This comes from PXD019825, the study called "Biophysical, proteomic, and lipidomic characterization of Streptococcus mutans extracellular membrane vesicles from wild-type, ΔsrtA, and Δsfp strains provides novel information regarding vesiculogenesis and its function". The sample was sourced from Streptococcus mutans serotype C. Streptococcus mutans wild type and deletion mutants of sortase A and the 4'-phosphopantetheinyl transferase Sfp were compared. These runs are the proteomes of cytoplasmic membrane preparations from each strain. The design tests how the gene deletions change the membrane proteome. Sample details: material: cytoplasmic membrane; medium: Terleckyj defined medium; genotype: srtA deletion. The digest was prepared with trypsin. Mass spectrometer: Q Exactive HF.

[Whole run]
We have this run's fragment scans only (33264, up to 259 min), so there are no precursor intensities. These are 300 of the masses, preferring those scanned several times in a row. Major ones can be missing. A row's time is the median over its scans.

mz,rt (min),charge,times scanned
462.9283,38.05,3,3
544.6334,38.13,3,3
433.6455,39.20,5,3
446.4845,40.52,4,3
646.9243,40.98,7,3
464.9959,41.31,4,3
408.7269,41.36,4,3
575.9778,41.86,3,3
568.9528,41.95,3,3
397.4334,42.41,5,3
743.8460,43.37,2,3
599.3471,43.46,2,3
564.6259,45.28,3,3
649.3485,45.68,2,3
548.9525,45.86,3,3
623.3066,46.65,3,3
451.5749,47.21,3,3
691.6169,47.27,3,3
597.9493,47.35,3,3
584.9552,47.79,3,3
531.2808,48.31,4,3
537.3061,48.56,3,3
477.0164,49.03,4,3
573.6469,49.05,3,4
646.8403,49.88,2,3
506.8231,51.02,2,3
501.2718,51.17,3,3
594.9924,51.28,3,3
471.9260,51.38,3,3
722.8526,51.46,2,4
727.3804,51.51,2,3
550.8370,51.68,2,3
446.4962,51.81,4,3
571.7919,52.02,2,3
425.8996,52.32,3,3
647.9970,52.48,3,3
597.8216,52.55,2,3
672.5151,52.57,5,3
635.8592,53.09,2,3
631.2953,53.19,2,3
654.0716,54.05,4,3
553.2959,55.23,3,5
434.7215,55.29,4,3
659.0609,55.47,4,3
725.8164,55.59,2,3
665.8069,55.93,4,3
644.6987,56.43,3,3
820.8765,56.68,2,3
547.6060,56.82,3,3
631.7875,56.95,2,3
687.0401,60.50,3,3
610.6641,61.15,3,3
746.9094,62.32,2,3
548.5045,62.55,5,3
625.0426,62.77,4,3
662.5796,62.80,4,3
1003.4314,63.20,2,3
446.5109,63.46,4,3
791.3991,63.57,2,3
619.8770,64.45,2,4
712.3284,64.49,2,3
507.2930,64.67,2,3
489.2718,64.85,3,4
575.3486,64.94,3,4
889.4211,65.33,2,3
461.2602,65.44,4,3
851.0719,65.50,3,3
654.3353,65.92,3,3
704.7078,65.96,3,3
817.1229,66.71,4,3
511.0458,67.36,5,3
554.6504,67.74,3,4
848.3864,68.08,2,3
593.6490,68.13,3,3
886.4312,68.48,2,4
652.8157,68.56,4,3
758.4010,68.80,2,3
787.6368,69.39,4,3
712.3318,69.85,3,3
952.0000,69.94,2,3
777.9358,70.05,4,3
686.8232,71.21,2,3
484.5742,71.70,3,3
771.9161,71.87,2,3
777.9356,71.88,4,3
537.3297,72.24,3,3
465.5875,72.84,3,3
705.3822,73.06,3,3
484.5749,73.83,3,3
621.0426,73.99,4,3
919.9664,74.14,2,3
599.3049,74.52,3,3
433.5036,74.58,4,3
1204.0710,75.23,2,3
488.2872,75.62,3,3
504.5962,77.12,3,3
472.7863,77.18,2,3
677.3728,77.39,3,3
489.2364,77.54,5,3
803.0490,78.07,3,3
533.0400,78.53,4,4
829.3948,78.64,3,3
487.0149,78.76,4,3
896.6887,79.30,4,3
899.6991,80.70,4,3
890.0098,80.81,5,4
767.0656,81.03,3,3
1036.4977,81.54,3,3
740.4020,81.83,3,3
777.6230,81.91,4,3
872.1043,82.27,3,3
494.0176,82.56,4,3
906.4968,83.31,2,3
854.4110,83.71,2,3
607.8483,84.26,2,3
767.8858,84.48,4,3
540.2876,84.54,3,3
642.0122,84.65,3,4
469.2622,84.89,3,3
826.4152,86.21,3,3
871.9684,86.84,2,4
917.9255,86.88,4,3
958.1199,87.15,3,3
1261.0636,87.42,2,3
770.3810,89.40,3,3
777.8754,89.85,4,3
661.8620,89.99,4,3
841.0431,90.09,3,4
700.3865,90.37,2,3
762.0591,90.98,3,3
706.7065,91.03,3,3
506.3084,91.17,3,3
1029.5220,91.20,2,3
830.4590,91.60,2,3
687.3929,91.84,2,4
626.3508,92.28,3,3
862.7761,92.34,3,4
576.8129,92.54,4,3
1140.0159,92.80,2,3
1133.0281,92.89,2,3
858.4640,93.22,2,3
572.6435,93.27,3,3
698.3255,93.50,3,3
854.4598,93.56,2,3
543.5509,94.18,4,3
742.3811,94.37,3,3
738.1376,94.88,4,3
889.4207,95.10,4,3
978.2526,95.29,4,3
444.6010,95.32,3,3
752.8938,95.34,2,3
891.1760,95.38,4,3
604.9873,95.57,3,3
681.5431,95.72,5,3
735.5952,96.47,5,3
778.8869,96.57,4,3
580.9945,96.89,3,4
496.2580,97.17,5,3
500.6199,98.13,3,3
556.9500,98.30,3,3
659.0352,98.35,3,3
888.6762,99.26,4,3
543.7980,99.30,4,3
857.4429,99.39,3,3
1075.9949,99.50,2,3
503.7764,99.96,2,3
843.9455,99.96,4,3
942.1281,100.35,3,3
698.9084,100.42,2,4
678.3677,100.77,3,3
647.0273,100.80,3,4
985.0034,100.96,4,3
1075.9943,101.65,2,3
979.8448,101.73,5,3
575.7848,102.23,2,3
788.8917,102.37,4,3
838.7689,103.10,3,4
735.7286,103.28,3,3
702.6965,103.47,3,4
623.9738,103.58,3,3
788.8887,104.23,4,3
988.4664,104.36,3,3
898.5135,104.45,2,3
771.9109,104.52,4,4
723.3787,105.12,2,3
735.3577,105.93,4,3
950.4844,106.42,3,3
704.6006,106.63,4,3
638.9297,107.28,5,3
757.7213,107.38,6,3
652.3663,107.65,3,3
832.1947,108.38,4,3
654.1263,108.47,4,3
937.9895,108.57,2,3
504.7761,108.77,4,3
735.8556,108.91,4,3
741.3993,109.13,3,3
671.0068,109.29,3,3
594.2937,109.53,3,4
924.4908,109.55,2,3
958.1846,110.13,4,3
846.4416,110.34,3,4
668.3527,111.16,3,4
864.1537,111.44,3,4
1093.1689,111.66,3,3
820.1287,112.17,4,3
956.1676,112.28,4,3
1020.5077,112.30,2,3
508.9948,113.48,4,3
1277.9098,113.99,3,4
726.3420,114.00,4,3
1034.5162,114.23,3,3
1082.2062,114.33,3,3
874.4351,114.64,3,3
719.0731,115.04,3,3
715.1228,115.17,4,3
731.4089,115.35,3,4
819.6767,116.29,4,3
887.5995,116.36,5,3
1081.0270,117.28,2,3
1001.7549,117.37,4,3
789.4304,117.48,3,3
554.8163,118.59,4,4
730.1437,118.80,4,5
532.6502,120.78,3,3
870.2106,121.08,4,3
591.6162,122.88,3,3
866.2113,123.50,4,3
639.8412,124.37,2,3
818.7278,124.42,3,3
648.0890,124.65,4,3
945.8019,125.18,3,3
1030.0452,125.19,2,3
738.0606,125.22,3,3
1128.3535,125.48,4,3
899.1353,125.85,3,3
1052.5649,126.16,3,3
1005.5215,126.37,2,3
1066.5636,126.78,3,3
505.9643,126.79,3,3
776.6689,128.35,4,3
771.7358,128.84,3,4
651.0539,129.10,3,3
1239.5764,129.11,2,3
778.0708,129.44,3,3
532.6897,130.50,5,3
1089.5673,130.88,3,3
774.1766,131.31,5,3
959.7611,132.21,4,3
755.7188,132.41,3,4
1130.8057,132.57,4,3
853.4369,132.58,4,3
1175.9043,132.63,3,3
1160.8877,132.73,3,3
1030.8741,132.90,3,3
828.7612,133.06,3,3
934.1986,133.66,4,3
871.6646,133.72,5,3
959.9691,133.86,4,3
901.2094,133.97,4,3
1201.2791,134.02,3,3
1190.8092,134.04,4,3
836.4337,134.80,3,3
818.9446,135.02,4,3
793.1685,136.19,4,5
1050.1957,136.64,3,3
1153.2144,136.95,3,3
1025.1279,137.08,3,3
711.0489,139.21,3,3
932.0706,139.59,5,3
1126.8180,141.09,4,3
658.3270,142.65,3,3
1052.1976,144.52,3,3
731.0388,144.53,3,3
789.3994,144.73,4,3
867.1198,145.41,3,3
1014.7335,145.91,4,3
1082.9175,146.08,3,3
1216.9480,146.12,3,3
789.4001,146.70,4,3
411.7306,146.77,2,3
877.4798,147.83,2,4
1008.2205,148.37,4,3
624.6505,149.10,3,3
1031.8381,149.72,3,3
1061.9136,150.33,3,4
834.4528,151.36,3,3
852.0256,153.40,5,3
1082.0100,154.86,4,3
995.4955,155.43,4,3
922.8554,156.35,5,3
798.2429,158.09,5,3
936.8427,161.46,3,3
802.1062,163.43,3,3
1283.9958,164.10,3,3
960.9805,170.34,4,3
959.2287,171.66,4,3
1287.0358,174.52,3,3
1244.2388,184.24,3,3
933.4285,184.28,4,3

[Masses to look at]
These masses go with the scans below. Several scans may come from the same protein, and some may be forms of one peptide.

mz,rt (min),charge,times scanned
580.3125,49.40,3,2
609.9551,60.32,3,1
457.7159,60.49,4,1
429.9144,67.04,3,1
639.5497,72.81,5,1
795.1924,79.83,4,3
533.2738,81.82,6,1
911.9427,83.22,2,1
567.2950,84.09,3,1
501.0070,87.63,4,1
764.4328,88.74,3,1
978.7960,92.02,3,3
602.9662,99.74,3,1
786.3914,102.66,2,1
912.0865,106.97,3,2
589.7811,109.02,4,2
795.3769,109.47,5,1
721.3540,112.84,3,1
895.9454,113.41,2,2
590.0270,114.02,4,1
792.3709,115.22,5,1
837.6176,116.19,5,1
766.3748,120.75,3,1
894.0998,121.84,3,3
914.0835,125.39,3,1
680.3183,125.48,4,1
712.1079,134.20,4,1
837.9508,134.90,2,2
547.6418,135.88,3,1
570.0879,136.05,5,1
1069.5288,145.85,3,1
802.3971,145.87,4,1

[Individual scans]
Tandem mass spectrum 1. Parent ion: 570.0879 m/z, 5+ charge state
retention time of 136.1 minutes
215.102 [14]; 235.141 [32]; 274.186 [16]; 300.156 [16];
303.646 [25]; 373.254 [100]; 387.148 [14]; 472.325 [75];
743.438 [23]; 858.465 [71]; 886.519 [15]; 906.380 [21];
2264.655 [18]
Annotation: 274.186 y_2 | 373.254 y_3 | 472.325 y_4 | 743.438 y_7 | 858.465 y_8 | 906.380 b_8 | 215.102 int(VD) | 300.156 int(EAV) | 387.148 int(VDGD)
Sequence: VFNSEEEAIEAVLNDDIVDGDVVVVR picked at isotope +1
Match probability: 55%
Other candidates: anything else (confidence 45%)

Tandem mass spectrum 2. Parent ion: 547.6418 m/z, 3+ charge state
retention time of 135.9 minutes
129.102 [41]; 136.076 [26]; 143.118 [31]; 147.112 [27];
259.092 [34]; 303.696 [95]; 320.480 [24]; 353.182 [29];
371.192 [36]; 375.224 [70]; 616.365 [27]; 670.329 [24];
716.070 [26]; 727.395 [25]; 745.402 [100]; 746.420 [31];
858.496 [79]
Annotation: 147.112 y_1 | 375.224 y_3 | 616.365 y_5 | 745.402 y_6 | 858.496 y_7 | 670.329 b_7 | 129.102 y_1-H2O | 727.395 y_6-H2O | 259.092 int(EE) | 353.182 int(LEQ-H2O) | 371.192 int(LEQ)
Sequence: AGIGIEEILEQIVEK
Match probability: 90%

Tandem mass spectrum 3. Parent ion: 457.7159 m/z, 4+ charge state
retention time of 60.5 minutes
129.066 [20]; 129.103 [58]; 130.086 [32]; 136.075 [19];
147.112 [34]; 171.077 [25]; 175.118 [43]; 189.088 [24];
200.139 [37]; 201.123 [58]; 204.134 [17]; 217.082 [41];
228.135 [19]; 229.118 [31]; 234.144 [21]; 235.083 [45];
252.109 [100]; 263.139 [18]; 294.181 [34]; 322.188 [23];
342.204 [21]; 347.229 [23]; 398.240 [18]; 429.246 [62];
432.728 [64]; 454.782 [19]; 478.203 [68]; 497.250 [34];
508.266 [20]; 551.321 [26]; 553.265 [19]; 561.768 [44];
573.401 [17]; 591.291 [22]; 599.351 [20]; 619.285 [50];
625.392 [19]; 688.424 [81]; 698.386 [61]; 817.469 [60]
Annotation: 175.118 y_1 | 322.188 y_2 | 508.266 y_3 | 432.728 y_6 2+ | 497.250 y_7 2+ | 561.768 y_8 2+ | 619.285 y_9 2+ | 252.109 b_2 | 478.203 b_4 | 591.291 b_5 | 553.265 y_8-NH3 2+ | 235.083 b_2-NH3
Sequence: NHPELDEEAREWFR
Match probability: 99%

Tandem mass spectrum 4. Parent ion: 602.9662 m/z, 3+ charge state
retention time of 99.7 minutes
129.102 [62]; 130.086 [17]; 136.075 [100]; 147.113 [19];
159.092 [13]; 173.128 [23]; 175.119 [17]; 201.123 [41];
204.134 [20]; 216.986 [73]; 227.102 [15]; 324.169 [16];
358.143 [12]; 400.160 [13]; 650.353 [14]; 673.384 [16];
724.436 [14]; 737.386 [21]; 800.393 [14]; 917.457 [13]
Annotation: 147.113 y_1 | 204.134 y_2 | 650.353 y_6 | 737.386 y_7 | 400.160 b_5 | 129.102 y_1-H2O | 130.086 y_1-NH3 | 673.384 y_7-CH4SO
Sequence: GGPGMPEMLSLSSM(ox)IVGK
Match probability: 90%

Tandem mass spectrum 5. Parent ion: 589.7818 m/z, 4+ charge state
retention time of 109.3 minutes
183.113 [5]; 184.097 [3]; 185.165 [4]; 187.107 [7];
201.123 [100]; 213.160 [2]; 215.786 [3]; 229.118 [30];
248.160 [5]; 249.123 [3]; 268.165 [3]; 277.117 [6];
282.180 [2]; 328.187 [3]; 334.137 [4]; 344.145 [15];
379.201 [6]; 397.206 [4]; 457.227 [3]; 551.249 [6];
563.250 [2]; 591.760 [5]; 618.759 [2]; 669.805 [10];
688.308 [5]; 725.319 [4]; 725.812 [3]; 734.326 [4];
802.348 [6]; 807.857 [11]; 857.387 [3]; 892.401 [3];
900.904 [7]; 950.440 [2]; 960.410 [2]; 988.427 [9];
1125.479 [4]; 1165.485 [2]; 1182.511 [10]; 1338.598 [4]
Annotation: 248.160 y_2 | 379.201 y_3 | 551.249 y_5 | 688.308 y_6 | 802.348 y_7 | 988.427 y_8 | 1125.479 y_9 | 563.250 y_9 2+ | 1182.511 y_10 | 591.760 y_10 2+ | 1338.598 y_12 | 669.805 y_12 2+ | 734.326 y_13 2+ | 807.857 y_14 2+ | 857.387 y_15 2+ | 900.904 y_16 2+ | 950.440 y_17 2+ | 229.118 b_2 | 344.145 b_3 | 457.227 b_4 | 1165.485 y_10-NH3 | 725.319 y_13-H2O 2+ | 725.812 y_13-NH3 2+ | 892.401 y_16-NH3 2+ | 201.123 a_2 | 185.165 int(LV-CO) | 187.107 int(VS) | 213.160 int(LV) | 249.123 int(FE-CO) | 277.117 int(FE) | 328.187 int(DLV) | 334.137 int(FEG)
Sequence: DIDLVSVFEGVGHWNHGDMTK
Match probability: 99%

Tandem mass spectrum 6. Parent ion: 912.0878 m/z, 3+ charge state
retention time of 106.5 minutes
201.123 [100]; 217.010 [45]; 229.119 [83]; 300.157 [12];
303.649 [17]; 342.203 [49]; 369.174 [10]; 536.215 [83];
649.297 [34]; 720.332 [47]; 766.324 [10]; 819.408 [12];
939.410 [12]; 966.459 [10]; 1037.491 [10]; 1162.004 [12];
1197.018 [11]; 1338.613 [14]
Annotation: 536.215 y_5 | 649.297 y_6 | 720.332 y_7 | 819.408 y_8 | 966.459 y_9 | 1037.491 y_10 | 939.410 y_19 2+ | 1197.018 y_24 2+ | 229.119 b_2 | 342.203 b_3 | 201.123 a_2 | 300.157 int(IAD)
Sequence: DIIADSIEAAM(ox)GGHNADAFVAIGGC(cam)DK
Match probability: 90%

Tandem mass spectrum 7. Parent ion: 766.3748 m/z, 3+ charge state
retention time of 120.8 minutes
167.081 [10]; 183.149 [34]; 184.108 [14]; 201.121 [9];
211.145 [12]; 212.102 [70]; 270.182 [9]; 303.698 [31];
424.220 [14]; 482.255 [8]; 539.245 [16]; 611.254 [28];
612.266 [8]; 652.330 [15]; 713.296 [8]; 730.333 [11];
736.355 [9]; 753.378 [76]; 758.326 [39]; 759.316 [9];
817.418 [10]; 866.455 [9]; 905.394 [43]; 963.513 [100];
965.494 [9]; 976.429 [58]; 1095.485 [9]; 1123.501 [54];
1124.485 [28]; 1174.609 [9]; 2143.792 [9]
Annotation: 424.220 y_3 | 539.245 y_4 | 652.330 y_5 | 753.378 y_6 | 866.455 y_7 | 963.513 y_8 | 482.255 y_8 2+ | 1174.609 y_10 | 611.254 b_5 | 758.326 b_6 | 905.394 b_7 | 976.429 b_8 | 1123.501 b_9 | 736.355 y_6-NH3 | 201.121 a_2 | 730.333 a_6 | 183.149 int(PI-CO) | 184.108 int(PN-CO) | 211.145 int(PI) | 212.102 int(PN)
Sequence: DIMNHFFAFPNPITLDNYK
Match probability: 99%

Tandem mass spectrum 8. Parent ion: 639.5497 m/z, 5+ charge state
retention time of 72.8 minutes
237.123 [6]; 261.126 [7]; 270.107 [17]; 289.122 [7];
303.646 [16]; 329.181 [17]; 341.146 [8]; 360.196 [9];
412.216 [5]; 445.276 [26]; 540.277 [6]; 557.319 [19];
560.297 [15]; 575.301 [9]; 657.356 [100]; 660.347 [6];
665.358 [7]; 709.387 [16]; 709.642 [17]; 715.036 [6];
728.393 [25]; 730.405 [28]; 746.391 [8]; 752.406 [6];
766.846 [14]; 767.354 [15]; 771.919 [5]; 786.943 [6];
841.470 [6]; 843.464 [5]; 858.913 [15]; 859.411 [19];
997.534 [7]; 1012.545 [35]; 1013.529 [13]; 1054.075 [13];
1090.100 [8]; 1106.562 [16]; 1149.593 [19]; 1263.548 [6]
Annotation: 445.276 y_5 | 560.297 y_6 | 657.356 y_7 | 329.181 y_7 2+ | 728.393 y_8 | 841.470 y_9 | 1012.545 y_11 | 1149.593 y_12 | 575.301 y_12 2+ | 360.196 b_3 | 261.126 int(IM(ox)) | 270.107 int(DGP) | 341.146 int(ENP)
Sequence: VIM(ox)PLENPKREDGPLIILHGNLAPDGAVAK
Match probability: 90%

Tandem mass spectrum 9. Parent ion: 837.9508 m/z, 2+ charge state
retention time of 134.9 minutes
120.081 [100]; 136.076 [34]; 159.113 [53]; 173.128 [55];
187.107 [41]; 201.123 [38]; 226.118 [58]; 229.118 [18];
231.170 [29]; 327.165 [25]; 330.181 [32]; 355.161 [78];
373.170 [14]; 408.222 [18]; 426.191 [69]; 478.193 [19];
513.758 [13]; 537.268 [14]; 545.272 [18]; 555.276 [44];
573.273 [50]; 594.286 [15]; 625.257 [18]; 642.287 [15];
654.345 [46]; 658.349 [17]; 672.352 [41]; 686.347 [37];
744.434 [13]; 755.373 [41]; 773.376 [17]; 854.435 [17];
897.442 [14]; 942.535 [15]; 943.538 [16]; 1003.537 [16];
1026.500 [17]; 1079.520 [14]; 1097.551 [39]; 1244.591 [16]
Annotation: 231.170 y_2 | 1003.537 y_9 | 201.123 b_2 | 672.352 b_7 | 1026.500 b_10 | 1097.551 b_11 | 1244.591 b_12 | 327.165 b_4-H2O | 555.276 b_6-H2O | 654.345 b_7-H2O | 1079.520 b_11-H2O | 173.128 a_2 | 355.161 int(PQE) | 373.170 int(GSVE) | 686.347 int(PQEAFL) | 120.081 Imm-F
Sequence: SIGSVEVPQEAFLSVL
Match probability: 90%

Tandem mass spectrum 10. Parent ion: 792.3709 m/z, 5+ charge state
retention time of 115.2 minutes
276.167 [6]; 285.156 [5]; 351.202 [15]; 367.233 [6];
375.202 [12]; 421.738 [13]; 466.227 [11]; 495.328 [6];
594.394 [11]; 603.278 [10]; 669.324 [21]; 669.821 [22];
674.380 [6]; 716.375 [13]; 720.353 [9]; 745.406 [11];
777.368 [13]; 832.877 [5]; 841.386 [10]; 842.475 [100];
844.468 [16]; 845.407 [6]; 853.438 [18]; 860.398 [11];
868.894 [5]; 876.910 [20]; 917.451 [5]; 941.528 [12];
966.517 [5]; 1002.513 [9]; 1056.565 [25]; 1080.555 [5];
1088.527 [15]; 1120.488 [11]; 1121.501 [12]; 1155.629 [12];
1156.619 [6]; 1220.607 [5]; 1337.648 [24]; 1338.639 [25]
Annotation: 351.202 y_3 | 466.227 y_4 | 603.278 y_5 | 716.375 y_6 | 853.438 y_7 | 966.517 y_8 | 1080.555 y_9 | 1337.648 y_11 | 669.324 y_11 2+ | 841.386 y_14 2+ | 876.910 y_15 2+ | 832.877 y_14-NH3 2+ | 367.233 int(PIVG) | 669.821 y_11 2+ isotope
Sequence: ATGMQDEDFEKPIVGVISTWAENTPC(cam)NIHLHDFGK picked at isotope +1
Match probability: 40%
Other candidates: ATGMQ(deam)DEDFEKPIVGVISTWAENTPC(cam)NIHLHDFGK (confidence 30%); anything else (confidence 30%)

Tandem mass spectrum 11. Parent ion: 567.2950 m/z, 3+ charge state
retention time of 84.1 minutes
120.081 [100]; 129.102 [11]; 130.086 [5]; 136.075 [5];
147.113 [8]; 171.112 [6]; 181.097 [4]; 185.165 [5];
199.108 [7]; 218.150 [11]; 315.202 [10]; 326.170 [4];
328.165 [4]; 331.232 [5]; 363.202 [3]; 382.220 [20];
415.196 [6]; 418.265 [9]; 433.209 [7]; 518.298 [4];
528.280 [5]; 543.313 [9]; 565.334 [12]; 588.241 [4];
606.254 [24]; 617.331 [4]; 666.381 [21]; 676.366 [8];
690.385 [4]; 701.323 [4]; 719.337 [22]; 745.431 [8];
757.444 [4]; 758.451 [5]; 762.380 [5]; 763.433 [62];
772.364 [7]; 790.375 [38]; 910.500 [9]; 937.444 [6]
Annotation: 147.113 y_1 | 218.150 y_2 | 331.232 y_3 | 418.265 y_4 | 565.334 y_5 | 666.381 y_6 | 763.433 y_7 | 382.220 y_7 2+ | 910.500 y_8 | 606.254 b_6 | 719.337 b_7 | 790.375 b_8 | 937.444 b_9 | 129.102 y_1-H2O | 130.086 y_1-NH3 | 199.108 b_2-NH3 | 588.241 b_6-H2O | 701.323 b_7-H2O | 772.364 b_8-H2O | 762.380 a_8 | 433.209 int(PTFS) | 617.331 int(PTFSLA) | 120.081 Imm-F
Sequence: KSSMGDLAFPTFSLAK
Match probability: 99%

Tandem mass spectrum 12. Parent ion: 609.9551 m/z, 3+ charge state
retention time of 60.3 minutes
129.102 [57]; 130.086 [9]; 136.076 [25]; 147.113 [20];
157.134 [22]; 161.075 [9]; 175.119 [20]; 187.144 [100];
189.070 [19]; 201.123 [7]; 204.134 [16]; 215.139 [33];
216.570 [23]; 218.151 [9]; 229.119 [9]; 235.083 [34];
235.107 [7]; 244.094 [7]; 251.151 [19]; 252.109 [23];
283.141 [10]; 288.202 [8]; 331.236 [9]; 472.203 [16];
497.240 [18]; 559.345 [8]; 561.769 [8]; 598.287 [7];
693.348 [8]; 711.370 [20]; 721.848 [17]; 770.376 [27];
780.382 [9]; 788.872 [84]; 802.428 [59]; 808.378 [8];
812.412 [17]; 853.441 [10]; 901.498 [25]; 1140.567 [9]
The same neutral mass as scan 3, in a different charge state and at about the same time. The peaks in common include that scan's b_2, y_1 and y_8 2+.
Annotation: 175.119 y_1 | 561.769 y_8 2+ | 788.872 y_12 2+ | 252.109 b_2 | 235.083 b_2-NH3
Sequence: NHPELDEEAREWFR
Match probability: 90%

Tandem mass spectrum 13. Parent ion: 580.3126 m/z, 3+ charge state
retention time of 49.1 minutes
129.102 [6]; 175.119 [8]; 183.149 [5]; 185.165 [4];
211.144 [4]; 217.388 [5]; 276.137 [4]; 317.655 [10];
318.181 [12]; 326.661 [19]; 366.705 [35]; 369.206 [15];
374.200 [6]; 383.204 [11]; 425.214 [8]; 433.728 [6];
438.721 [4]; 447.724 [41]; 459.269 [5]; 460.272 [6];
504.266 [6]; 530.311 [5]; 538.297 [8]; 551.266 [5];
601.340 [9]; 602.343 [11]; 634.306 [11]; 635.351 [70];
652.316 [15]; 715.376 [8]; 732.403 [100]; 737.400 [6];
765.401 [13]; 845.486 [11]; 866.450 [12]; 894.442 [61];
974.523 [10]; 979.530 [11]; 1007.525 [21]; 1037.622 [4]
Annotation: 175.119 y_1 | 425.214 y_3 | 538.297 y_4 | 635.351 y_5 | 318.181 y_5 2+ | 732.403 y_6 | 366.705 y_6 2+ | 845.486 y_7 | 974.523 y_8 | 551.266 b_4 | 276.137 b_4 2+ | 652.316 b_5 | 326.661 b_5 2+ | 765.401 b_6 | 383.204 b_6 2+ | 894.442 b_7 | 447.724 b_7 2+ | 1007.525 b_8 | 504.266 b_8 2+ | 715.376 y_6-NH3 | 634.306 b_5-H2O | 317.655 b_5-H2O 2+ | 374.200 b_6-H2O 2+ | 438.721 b_7-H2O 2+ | 737.400 a_6 | 866.450 a_7 | 979.530 a_8 | 183.149 int(LP-CO) | 211.144 int(LP)
Sequence: HRQETIELPPLYSR
Match probability: 99%

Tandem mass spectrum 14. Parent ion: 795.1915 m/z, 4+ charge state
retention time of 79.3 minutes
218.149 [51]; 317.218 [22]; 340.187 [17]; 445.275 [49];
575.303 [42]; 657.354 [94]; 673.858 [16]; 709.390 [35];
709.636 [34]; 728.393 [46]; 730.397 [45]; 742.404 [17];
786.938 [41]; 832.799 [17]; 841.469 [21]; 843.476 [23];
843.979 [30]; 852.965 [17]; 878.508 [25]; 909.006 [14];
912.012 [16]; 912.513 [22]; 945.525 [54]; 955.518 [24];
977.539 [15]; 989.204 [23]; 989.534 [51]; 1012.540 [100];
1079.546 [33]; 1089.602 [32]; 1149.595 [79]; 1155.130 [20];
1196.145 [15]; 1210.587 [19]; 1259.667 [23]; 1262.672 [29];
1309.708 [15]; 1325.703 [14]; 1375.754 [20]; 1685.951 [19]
Relative to scan 8, the neutral mass is about 15.98 Da lighter. Recurring here: scan 8's y_5, y_7, y_8, y_9, y_11, y_12 and y_12 2+.
Annotation: 218.149 y_2 | 317.218 y_3 | 445.275 y_5 | 657.354 y_7 | 728.393 y_8 | 841.469 y_9 | 955.518 y_10 | 1012.540 y_11 | 1149.595 y_12 | 575.303 y_12 2+ | 1262.672 y_13 | 1375.754 y_14 | 878.508 y_18 2+ | 945.525 y_27 3+ | 709.390 y_27 4+ | 989.204 y_28 3+ | 340.187 int(PLE) | 709.636 y_27 4+ isotope | 989.534 y_28 3+ isotope
Sequence: VIMPLENPKREDGPLIILHGNLAPDGAVAK
Match probability: 99%

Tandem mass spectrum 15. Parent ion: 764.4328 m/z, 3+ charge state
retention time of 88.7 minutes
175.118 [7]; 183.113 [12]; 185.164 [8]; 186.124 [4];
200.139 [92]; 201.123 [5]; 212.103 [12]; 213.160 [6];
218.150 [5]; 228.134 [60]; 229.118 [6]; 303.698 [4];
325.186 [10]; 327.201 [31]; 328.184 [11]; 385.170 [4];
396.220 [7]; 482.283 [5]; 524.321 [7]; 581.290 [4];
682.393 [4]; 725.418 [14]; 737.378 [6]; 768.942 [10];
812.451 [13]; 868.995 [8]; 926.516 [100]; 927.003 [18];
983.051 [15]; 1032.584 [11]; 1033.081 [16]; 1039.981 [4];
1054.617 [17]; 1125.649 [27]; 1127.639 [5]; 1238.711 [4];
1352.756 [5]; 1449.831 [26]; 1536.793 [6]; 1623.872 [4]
Annotation: 175.118 y_1 | 482.283 y_4 | 682.393 y_6 | 926.516 y_8 | 1054.617 y_9 | 1125.649 y_10 | 1352.756 y_12 | 1449.831 y_13 | 725.418 y_13 2+ | 768.942 y_14 2+ | 1623.872 y_15 | 812.451 y_15 2+ | 868.995 y_16 2+ | 983.051 y_18 2+ | 1032.584 y_19 2+ | 228.134 b_2 | 327.201 b_3 | 200.139 a_2 | 183.113 int(LS-H2O) | 185.164 int(IV-CO) | 201.123 int(LS) | 212.103 int(PN) | 213.160 int(IV) | 229.118 int(ID) | 325.186 int(PNI) | 328.184 int(VID) | 396.220 int(PNIA) | 524.321 int(PNIAK) | 1033.081 y_19 2+ isotope
Sequence: NIVIDLSSPNIAKPFSIGHLR
Match probability: 99%

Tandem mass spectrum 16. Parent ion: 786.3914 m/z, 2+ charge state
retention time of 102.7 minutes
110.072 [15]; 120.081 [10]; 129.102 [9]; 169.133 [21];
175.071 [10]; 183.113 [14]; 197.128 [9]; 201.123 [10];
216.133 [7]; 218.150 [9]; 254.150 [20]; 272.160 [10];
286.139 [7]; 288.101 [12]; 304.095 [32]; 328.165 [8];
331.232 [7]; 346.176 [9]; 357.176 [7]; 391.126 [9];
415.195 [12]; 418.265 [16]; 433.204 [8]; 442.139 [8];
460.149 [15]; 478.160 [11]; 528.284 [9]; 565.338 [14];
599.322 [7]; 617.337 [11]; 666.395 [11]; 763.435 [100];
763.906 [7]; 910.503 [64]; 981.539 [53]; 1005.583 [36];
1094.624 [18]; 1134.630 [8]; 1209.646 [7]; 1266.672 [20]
Relative to scan 11, this peptide measures about 128.09 Da lighter. Recurring here: that scan's y_2, y_3, y_4, y_5, y_7 and y_8. Moved by the same mass: that scan's b_6 to 478.160 (b_5 here).
Annotation: 218.150 y_2 | 331.232 y_3 | 418.265 y_4 | 565.338 y_5 | 763.435 y_7 | 910.503 y_8 | 981.539 y_9 | 1094.624 y_10 | 1209.646 y_11 | 1266.672 y_12 | 175.071 b_2 | 478.160 b_5 | 129.102 y_1-H2O | 201.123 y_2-NH3 | 288.101 b_3-H2O | 460.149 b_5-H2O | 254.150 int(SLA-H2O) | 272.160 int(SLA) | 286.139 int(GDL) | 304.095 int(MGD) | 328.165 int(FPT-H2O) | 346.176 int(FPT) | 357.176 int(GDLA) | 391.126 int(SMGD) | 120.081 Imm-F
Sequence: SSMGDLAFPTFSLAK
Match probability: 99%

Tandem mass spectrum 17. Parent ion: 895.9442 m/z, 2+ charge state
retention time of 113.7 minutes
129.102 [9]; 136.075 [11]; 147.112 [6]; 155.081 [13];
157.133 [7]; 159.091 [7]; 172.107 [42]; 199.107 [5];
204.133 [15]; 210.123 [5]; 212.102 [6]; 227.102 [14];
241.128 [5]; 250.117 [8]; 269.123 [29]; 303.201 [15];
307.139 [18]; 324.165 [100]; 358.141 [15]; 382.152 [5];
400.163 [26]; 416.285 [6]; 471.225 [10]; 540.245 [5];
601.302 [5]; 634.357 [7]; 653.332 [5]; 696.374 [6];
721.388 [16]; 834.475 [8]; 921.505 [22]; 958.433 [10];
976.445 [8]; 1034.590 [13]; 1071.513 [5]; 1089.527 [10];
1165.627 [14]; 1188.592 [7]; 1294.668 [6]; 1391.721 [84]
Compared with scan 4, this peptide measures about 16.00 Da lighter. The peaks in common include that scan's b_5, y_1 and y_2. Moved by the same mass: that scan's y_6 to 634.357, y_7 to 721.388.
Annotation: 147.112 y_1 | 204.133 y_2 | 303.201 y_3 | 416.285 y_4 | 634.357 y_6 | 721.388 y_7 | 834.475 y_8 | 921.505 y_9 | 1034.590 y_10 | 1165.627 y_11 | 1294.668 y_12 | 1391.721 y_13 | 212.102 b_3 | 269.123 b_4 | 400.163 b_5 | 129.102 y_1-H2O | 382.152 b_5-H2O | 241.128 a_4 | 155.081 int(GP) | 199.107 int(PE-CO) | 227.102 int(PE) | 358.141 int(MPE) | 471.225 int(PEML)
Sequence: GGPGMPEMLSLSSMIVGK
Match probability: 99%

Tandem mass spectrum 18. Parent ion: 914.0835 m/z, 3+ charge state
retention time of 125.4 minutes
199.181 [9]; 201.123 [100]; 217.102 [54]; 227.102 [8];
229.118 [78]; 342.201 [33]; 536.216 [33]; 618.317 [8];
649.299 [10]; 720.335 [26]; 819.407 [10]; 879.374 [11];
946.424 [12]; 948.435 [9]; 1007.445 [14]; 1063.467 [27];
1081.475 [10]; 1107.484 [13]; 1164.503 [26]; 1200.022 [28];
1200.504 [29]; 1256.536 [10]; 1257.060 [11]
Annotation: 536.216 y_5 | 649.299 y_6 | 720.335 y_7 | 819.407 y_8 | 1063.467 y_21 2+ | 1164.503 y_23 2+ | 1200.022 y_24 2+ | 229.118 b_2 | 342.201 b_3 | 879.374 b_18-NH3 2+ | 201.123 a_2
Sequence: DIIADSIEAAMGGHNADAFVAIGGC(cam)DK plus a sodium ion in place of a proton (+21.982 Da), site not determined
Match probability: 40%
Other candidates: anything else (confidence 60%)

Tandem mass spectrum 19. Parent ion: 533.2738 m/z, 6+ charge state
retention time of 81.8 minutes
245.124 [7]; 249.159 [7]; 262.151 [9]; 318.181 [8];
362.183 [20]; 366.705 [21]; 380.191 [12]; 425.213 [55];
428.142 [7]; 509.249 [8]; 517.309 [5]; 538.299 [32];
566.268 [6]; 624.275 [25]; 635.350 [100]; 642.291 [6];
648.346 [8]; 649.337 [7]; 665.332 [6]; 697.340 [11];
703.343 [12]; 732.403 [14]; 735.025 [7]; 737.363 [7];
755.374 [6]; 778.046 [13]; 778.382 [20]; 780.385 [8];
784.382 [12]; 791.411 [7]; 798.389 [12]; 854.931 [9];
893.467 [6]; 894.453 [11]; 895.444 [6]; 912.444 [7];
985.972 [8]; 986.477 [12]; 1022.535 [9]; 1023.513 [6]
Compared with scan 13, this peptide measures about 1455.68 Da heavier. The peaks in common include scan 13's y_3, y_4, y_5, y_5 2+, y_6 and y_6 2+.
Annotation: 262.151 y_2 | 425.213 y_3 | 538.299 y_4 | 635.350 y_5 | 318.181 y_5 2+ | 732.403 y_6 | 366.705 y_6 2+ | 1022.535 y_25 3+ | 380.191 b_3 | 642.291 b_5 | 755.374 b_6 | 703.343 b_17 3+ | 245.124 y_2-NH3 | 362.183 b_3-H2O | 509.249 b_4-H2O | 624.275 b_5-H2O | 737.363 b_6-H2O
Sequence: ELHFDISDEELKHRQETIELPPLYSR
Match probability: 90%

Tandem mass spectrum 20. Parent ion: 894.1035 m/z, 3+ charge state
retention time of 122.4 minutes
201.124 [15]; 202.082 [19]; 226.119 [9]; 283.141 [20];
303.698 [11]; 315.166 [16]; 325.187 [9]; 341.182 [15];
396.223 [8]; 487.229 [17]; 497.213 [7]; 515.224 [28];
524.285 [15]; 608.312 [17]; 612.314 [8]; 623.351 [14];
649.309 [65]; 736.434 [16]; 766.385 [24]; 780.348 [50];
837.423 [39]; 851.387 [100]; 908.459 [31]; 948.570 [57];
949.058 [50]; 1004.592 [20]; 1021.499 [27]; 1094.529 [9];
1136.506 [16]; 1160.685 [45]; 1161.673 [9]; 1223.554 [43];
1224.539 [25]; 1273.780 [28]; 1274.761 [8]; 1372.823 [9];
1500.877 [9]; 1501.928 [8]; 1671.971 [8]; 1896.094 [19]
Annotation: 649.309 y_6 | 780.348 y_7 | 851.387 y_8 | 1021.499 y_10 | 1136.506 y_11 | 1223.554 y_12 | 515.224 b_5 | 497.213 b_5-H2O | 487.229 a_5 | 325.187 int(PVQ)
Sequence: EAGAWPVQFGTITVSDGIAMGTQGMR
Match probability: 90%

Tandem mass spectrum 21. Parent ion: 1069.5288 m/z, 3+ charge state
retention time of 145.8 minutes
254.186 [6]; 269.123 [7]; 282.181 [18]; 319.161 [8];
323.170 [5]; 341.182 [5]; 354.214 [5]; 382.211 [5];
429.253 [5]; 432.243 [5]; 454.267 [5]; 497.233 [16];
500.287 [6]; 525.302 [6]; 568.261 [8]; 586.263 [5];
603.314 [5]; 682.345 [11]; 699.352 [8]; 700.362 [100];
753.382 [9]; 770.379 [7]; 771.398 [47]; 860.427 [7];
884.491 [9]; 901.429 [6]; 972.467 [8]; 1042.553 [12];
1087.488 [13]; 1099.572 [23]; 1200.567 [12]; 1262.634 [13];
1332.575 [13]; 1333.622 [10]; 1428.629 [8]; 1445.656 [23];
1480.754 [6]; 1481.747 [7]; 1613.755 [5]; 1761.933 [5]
Annotation: 319.161 y_3 | 432.243 y_4 | 603.314 y_6 | 700.362 y_7 | 771.398 y_8 | 884.491 y_9 | 1042.553 y_11 | 1099.572 y_12 | 1262.634 y_13 | 1480.754 y_15 | 1761.933 y_18 | 586.263 b_6 | 699.352 b_7 | 770.379 b_8 | 901.429 b_9 | 972.467 b_10 | 1332.575 b_13 | 1445.656 b_14 | 1613.755 b_16 | 682.345 y_7-H2O | 753.382 y_8-H2O | 568.261 b_6-H2O | 1428.629 b_14-NH3 | 269.123 int(PGN) | 282.181 int(IPA) | 341.182 int(PGSV) | 382.211 int(PGNL) | 454.267 int(PGSVI) | 497.233 int(PGNLD) | 500.287 int(PAIFA) | 525.302 int(PGSVIA) | 1481.747 y_15 isotope
Sequence: NMPGSVIAMANMDIPAIFAYGGTIAPGNLDGK
Match probability: 99%

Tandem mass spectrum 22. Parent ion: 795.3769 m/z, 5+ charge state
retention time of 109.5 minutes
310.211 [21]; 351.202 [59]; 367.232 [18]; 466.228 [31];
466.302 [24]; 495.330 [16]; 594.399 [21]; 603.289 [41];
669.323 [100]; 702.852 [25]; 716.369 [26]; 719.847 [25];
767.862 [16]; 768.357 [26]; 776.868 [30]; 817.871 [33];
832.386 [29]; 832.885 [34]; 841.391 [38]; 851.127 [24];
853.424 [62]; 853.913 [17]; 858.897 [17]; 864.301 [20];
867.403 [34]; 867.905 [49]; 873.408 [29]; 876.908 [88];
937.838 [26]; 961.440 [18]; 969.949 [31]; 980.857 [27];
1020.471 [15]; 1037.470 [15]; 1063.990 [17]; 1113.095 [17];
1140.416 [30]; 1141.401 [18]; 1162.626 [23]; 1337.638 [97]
Annotation: 351.202 y_3 | 466.228 y_4 | 603.289 y_5 | 716.369 y_6 | 853.424 y_7 | 1337.638 y_11 | 669.323 y_11 2+ | 719.847 y_12 2+ | 776.868 y_13 2+ | 841.391 y_14 2+ | 876.908 y_15 2+ | 969.949 y_16 2+ | 1020.471 y_17 2+ | 1063.990 y_18 2+ | 864.301 b_8 | 1140.416 b_10 | 817.871 b_15 2+ | 867.403 b_16 2+ | 767.862 y_13-H2O 2+ | 768.357 y_13-NH3 2+ | 832.386 y_14-H2O 2+ | 867.905 y_15-H2O 2+ | 961.440 y_16-NH3 2+ | 858.897 b_16-NH3 2+ | 310.211 int(PIV) | 367.232 int(PIVG) | 466.302 int(PIVGV) | 832.885 y_14-H2O 2+ isotope
Sequence: ATGM(ox)QDEDFEKPIVGVISTWAENTPC(cam)NIHLHDFGK
Match probability: 99%

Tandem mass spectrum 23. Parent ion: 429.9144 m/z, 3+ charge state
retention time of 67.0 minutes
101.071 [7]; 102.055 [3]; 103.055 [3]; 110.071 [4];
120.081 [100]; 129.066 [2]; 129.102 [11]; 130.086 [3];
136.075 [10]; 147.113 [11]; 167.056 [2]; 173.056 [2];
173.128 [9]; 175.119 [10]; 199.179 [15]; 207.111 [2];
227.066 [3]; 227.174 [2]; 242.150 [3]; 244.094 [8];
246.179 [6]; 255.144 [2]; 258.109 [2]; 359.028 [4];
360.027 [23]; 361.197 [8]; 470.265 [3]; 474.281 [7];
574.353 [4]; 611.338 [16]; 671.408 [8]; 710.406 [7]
Annotation: 147.113 y_1 | 246.179 y_2 | 574.353 y_5 | 671.408 y_6 | 227.174 b_2 | 470.265 b_4 | 129.102 y_1-H2O | 130.086 y_1-NH3 | 199.179 a_2 | 242.150 int(IQ) | 244.094 int(QD) | 101.071 Imm-Q | 120.081 Imm-F
Sequence: LIQDFPNTIVK
Match probability: 99%

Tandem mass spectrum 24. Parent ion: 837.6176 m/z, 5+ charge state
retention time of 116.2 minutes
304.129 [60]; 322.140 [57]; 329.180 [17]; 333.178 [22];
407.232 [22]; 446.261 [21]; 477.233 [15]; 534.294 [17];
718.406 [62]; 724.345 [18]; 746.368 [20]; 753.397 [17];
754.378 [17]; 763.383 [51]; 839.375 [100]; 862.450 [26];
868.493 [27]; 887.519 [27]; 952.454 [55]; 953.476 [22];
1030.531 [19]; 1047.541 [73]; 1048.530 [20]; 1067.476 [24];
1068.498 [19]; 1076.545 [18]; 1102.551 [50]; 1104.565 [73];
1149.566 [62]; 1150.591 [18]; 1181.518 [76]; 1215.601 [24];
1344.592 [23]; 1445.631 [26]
Annotation: 333.178 y_3 | 446.261 y_4 | 724.345 y_6 | 839.375 y_7 | 952.454 y_8 | 1067.476 y_9 | 1181.518 y_10 | 1344.592 y_11 | 1445.631 y_12 | 477.233 b_4 | 718.406 b_6 | 1102.551 b_10 | 1149.566 b_21 2+ | 1076.545 b_20-NH3 2+
Sequence: ALYEKIPTADLEENKPGIADEVALGVTYNDIDDYLEGK picked at isotope +2
Match probability: 80%
Other candidates: ALYEKIPTADLEEN(deam)KPGIADEVALGVTYNDIDDYLEGK picked at isotope +1 (confidence 5%)

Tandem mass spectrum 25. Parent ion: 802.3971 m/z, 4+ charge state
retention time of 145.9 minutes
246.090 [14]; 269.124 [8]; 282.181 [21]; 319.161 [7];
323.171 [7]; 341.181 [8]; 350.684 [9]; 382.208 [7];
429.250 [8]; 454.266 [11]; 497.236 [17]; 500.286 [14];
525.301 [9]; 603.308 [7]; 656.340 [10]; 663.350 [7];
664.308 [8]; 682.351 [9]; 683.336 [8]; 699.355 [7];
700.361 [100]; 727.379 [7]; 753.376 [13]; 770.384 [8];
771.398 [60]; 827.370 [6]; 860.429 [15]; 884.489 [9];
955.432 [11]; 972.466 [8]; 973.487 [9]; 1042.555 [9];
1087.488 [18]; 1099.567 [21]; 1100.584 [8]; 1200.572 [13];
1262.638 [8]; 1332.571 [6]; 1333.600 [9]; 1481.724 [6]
Same neutral mass as scan 21, in a different charge state and at about the same time. Recurring here: scan 21's y_3, y_6, y_7, y_8, y_9, y_11, y_12 and y_13.
Annotation: 319.161 y_3 | 603.308 y_6 | 700.361 y_7 | 350.684 y_7 2+ | 771.398 y_8 | 884.489 y_9 | 1042.555 y_11 | 1099.567 y_12 | 1262.638 y_13 | 246.090 b_2 | 699.355 b_7 | 770.384 b_8 | 972.466 b_10 | 1332.571 b_13 | 682.351 y_7-H2O | 683.336 y_7-NH3 | 955.432 b_10-NH3 | 269.124 int(PGN) | 282.181 int(IPA) | 341.181 int(PGSV) | 382.208 int(PGNL) | 429.250 int(PAIF) | 454.266 int(PGSVI) | 497.236 int(PGNLD) | 500.286 int(PAIFA) | 525.301 int(PGSVIA) | 663.350 int(PAIFAY)
Sequence: NMPGSVIAMANMDIPAIFAYGGTIAPGNLDGK
Match probability: 90%

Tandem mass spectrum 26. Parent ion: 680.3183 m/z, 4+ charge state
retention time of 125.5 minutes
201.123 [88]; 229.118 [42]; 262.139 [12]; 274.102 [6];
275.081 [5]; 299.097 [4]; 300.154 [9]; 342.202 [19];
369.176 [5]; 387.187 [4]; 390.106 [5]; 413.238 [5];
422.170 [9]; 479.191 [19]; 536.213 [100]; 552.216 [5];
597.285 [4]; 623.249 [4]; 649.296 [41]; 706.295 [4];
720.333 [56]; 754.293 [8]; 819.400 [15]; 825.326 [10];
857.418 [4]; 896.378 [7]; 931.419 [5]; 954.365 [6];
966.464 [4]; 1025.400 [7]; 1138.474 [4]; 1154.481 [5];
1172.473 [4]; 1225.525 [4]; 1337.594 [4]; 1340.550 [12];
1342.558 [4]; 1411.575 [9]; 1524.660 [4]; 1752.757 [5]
Relative to scan 6, this peptide measures about 16.00 Da lighter. Recurring here: that scan's b_2, b_3, y_5, y_6, y_7, y_8 and y_9. Moved by the same mass, divided by the ion's charge: scan 6's y_19 2+ to 931.419.
Annotation: 262.139 y_2 | 422.170 y_3 | 479.191 y_4 | 536.213 y_5 | 649.296 y_6 | 720.333 y_7 | 819.400 y_8 | 966.464 y_9 | 931.419 y_19 2+ | 229.118 b_2 | 342.202 b_3 | 413.238 b_4 | 857.418 b_8 | 597.285 b_6-H2O | 201.123 a_2 | 274.102 int(ADS) | 275.081 int(GGC(cam)) | 300.154 int(IAD) | 387.187 int(IADS) | 390.106 int(GGC(cam)D)
Sequence: DIIADSIEAAMGGHNADAFVAIGGC(cam)DK
Match probability: 99%

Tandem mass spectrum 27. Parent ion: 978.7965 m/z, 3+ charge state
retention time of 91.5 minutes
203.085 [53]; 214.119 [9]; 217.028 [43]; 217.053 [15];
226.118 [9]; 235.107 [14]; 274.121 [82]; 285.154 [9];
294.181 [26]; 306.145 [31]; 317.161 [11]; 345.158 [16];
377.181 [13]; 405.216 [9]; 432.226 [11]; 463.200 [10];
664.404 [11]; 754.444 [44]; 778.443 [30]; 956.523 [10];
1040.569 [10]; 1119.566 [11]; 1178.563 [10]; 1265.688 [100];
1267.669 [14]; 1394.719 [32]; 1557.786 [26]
Annotation: -
Sequence: no reliable match

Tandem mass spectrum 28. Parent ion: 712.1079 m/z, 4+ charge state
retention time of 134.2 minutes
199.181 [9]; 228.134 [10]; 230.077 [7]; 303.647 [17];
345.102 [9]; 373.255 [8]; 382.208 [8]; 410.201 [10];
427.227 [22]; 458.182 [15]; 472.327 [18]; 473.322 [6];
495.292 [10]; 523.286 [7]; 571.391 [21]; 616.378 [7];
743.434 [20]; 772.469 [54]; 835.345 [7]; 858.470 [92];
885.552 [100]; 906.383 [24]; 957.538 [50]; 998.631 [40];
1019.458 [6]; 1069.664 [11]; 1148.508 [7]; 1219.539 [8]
Annotation: 373.255 y_3 | 472.327 y_4 | 571.391 y_5 | 743.434 y_7 | 858.470 y_8 | 957.538 y_9 | 835.345 b_7 | 906.383 b_8 | 1019.458 b_9 | 1148.508 b_10 | 1219.539 b_11 | 228.134 int(LN) | 230.077 int(ND) | 345.102 int(NDD)
Sequence: VFNSEEEAIEAVLNDDIVDGDVVVVR
Match probability: 90%
Likely interfering peptide: LGANAILGVSIAVAR, 2+, precursor 712.93. Ions: 427.227 b_5 | 616.378 y_6 | 772.469 y_8 | 885.552 y_9 | 998.631 y_10 | 1069.664 y_11

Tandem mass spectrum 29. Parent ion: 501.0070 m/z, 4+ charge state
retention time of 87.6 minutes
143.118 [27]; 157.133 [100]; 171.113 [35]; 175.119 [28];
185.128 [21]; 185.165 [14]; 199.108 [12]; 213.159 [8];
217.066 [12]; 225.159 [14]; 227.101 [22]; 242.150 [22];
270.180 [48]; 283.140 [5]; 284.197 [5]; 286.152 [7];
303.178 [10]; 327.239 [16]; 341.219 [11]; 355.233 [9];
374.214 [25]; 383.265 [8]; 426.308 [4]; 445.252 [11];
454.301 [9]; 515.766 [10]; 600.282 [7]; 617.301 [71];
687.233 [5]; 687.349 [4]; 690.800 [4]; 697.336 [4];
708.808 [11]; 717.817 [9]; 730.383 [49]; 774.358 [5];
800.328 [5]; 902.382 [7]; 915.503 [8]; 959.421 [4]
Annotation: -
Sequence: not identified

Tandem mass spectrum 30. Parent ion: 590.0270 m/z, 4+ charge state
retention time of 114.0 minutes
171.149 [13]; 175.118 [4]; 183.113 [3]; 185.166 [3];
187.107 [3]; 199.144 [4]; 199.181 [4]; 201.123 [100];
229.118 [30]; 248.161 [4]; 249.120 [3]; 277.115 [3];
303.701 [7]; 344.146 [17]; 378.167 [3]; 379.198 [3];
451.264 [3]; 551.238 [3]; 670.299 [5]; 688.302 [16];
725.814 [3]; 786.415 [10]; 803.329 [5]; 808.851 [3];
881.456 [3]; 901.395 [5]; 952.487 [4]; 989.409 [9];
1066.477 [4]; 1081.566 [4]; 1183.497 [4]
Compared with scan 5, the neutral mass is about 0.98 Da heavier. Recurring here: scan 5's b_2, b_3, y_2, y_3, y_5 and y_6. Moved by the same mass, divided by the ion's charge: scan 5's y_7 to 803.329, y_8 to 989.409, y_10 to 1183.497, y_12 2+ to 670.299, y_16 2+ to 901.395.
Annotation: 248.161 y_2 | 379.198 y_3 | 551.238 y_5 | 688.302 y_6 | 803.329 y_7 | 989.409 y_8 | 1183.497 y_10 | 670.299 y_12 2+ | 901.395 y_16 2+ | 229.118 b_2 | 344.146 b_3 | 725.814 y_13-H2O 2+ | 201.123 a_2 | 187.107 int(VS) | 249.120 int(FE-CO) | 277.115 int(FE)
Sequence: DIDLVSVFEGVGHWN(deam)HGDMTK
Match probability: 99%

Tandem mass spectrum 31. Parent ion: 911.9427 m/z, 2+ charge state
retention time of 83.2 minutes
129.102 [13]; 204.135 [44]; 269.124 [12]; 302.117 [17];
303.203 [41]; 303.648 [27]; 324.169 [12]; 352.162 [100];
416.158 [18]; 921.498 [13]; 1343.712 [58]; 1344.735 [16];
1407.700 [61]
Compared with scan 17, the neutral mass is about 32.00 Da heavier. The peaks in common include scan 17's b_4, y_2, y_3 and y_9.
Annotation: 204.135 y_2 | 303.203 y_3 | 921.498 y_9 | 1407.700 y_13 | 269.124 b_4 | 416.158 b_5 | 129.102 y_1-H2O | 1343.712 y_13-CH4SO | 352.162 b_5-CH4SO | 302.117 int(PGM(ox))
Sequence: GGPGM(ox)PEM(ox)LSLSSMIVGK
Match probability: 90%

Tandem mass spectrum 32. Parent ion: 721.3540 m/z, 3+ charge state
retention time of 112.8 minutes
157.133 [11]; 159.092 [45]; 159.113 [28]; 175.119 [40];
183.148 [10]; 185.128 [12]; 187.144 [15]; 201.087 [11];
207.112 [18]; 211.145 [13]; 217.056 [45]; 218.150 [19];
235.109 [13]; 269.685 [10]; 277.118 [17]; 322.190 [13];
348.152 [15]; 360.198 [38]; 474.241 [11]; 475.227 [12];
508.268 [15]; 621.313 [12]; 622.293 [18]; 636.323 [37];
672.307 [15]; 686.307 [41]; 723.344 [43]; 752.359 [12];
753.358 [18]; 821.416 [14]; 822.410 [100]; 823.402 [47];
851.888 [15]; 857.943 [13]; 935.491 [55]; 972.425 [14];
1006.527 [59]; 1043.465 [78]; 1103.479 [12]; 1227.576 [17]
Annotation: 175.119 y_1 | 322.190 y_2 | 508.268 y_3 | 636.323 y_4 | 822.410 y_5 | 935.491 y_6 | 1006.527 y_7 | 972.425 b_8 | 1043.465 b_9 | 1227.576 b_11 | 157.133 int(AL-CO) | 185.128 int(AL) | 201.087 int(EA) | 159.092 Imm-W
Sequence: KLENNDEEALALWQWFR
Match probability: 90%

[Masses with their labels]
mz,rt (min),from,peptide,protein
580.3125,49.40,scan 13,HRQETIELPPLYSR,ilvD
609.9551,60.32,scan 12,NHPELDEEAREWFR,argS
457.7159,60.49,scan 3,NHPELDEEAREWFR,argS
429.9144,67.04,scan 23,LIQDFPNTIVK,a variant or close relative of argS
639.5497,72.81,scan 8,VIM(ox)PLENPKREDGPLIILHGNLAPDGAVAK,ilvD
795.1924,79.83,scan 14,VIMPLENPKREDGPLIILHGNLAPDGAVAK,ilvD
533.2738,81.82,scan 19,ELHFDISDEELKHRQETIELPPLYSR,ilvD
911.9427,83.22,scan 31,GGPGM(ox)PEM(ox)LSLSSMIVGK,ilvD
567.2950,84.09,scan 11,KSSMGDLAFPTFSLAK,argS
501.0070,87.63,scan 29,unknown,-
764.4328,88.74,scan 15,NIVIDLSSPNIAKPFSIGHLR,argS
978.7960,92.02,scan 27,unknown,-
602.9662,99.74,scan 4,GGPGMPEMLSLSSM(ox)IVGK,ilvD
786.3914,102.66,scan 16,SSMGDLAFPTFSLAK,argS
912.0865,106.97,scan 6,DIIADSIEAAM(ox)GGHNADAFVAIGGC(cam)DK,ilvD
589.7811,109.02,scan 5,DIDLVSVFEGVGHWNHGDMTK,ilvD
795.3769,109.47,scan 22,ATGM(ox)QDEDFEKPIVGVISTWAENTPC(cam)NIHLHDFGK,ilvD
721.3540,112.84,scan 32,KLENNDEEALALWQWFR,argS
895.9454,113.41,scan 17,GGPGMPEMLSLSSMIVGK,ilvD
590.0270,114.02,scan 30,DIDLVSVFEGVGHWN(deam)HGDMTK,ilvD
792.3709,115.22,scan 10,ATGMQDEDFEKPIVGVISTWAENTPC(cam)NIHLHDFGK picked at isotope +1 (only a guess),"ilvD, if the peptide is right"
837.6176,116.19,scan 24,ALYEKIPTADLEENKPGIADEVALGVTYNDIDDYLEGK picked at isotope +2 (uncertain),nadE
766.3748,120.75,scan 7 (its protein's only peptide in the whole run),DIMNHFFAFPNPITLDNYK,msmG (rests on one peptide)
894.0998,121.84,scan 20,EAGAWPVQFGTITVSDGIAMGTQGMR,ilvD
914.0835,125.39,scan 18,"DIIADSIEAAMGGHNADAFVAIGGC(cam)DK plus a sodium ion in place of a proton (+21.982 Da), site not determined (only a guess)","ilvD, if the peptide is right"
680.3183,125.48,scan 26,DIIADSIEAAMGGHNADAFVAIGGC(cam)DK,ilvD
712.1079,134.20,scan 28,VFNSEEEAIEAVLNDDIVDGDVVVVR,ilvD
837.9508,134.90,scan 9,SIGSVEVPQEAFLSVL,lepA
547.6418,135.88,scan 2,AGIGIEEILEQIVEK,lepA
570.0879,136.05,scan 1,VFNSEEEAIEAVLNDDIVDGDVVVVR picked at isotope +1 (uncertain),"ilvD, if the peptide is right"
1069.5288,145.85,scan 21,NMPGSVIAMANMDIPAIFAYGGTIAPGNLDGK,ilvD
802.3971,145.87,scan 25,NMPGSVIAMANMDIPAIFAYGGTIAPGNLDGK,ilvD

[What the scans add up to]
- Scans 2 and 9: 2 peptides of Elongation factor 4 (lepA, Q8DTF3). These scans cover residues 174-188 and 587-602 of its 611 residues.
- Scans 3, 11, 12, 15, 16, 23 and 32: 6 peptides of Arginine--tRNA ligase (argS, Q8DRW2) or of its close relatives.
- Scans 4, 5, 6, 8, 13, 14, 17, 19, 20, 21, 22, 25, 26, 28, 30 and 31: 10 peptides of Dihydroxy-acid dehydratase (ilvD, Q8DRT7). These scans cover residues 31-65, 73-98, 105-184, 371-400, 415-440, 446-463 and 516-541 of its 571 residues. Scans 1, 10 and 18 may belong here too.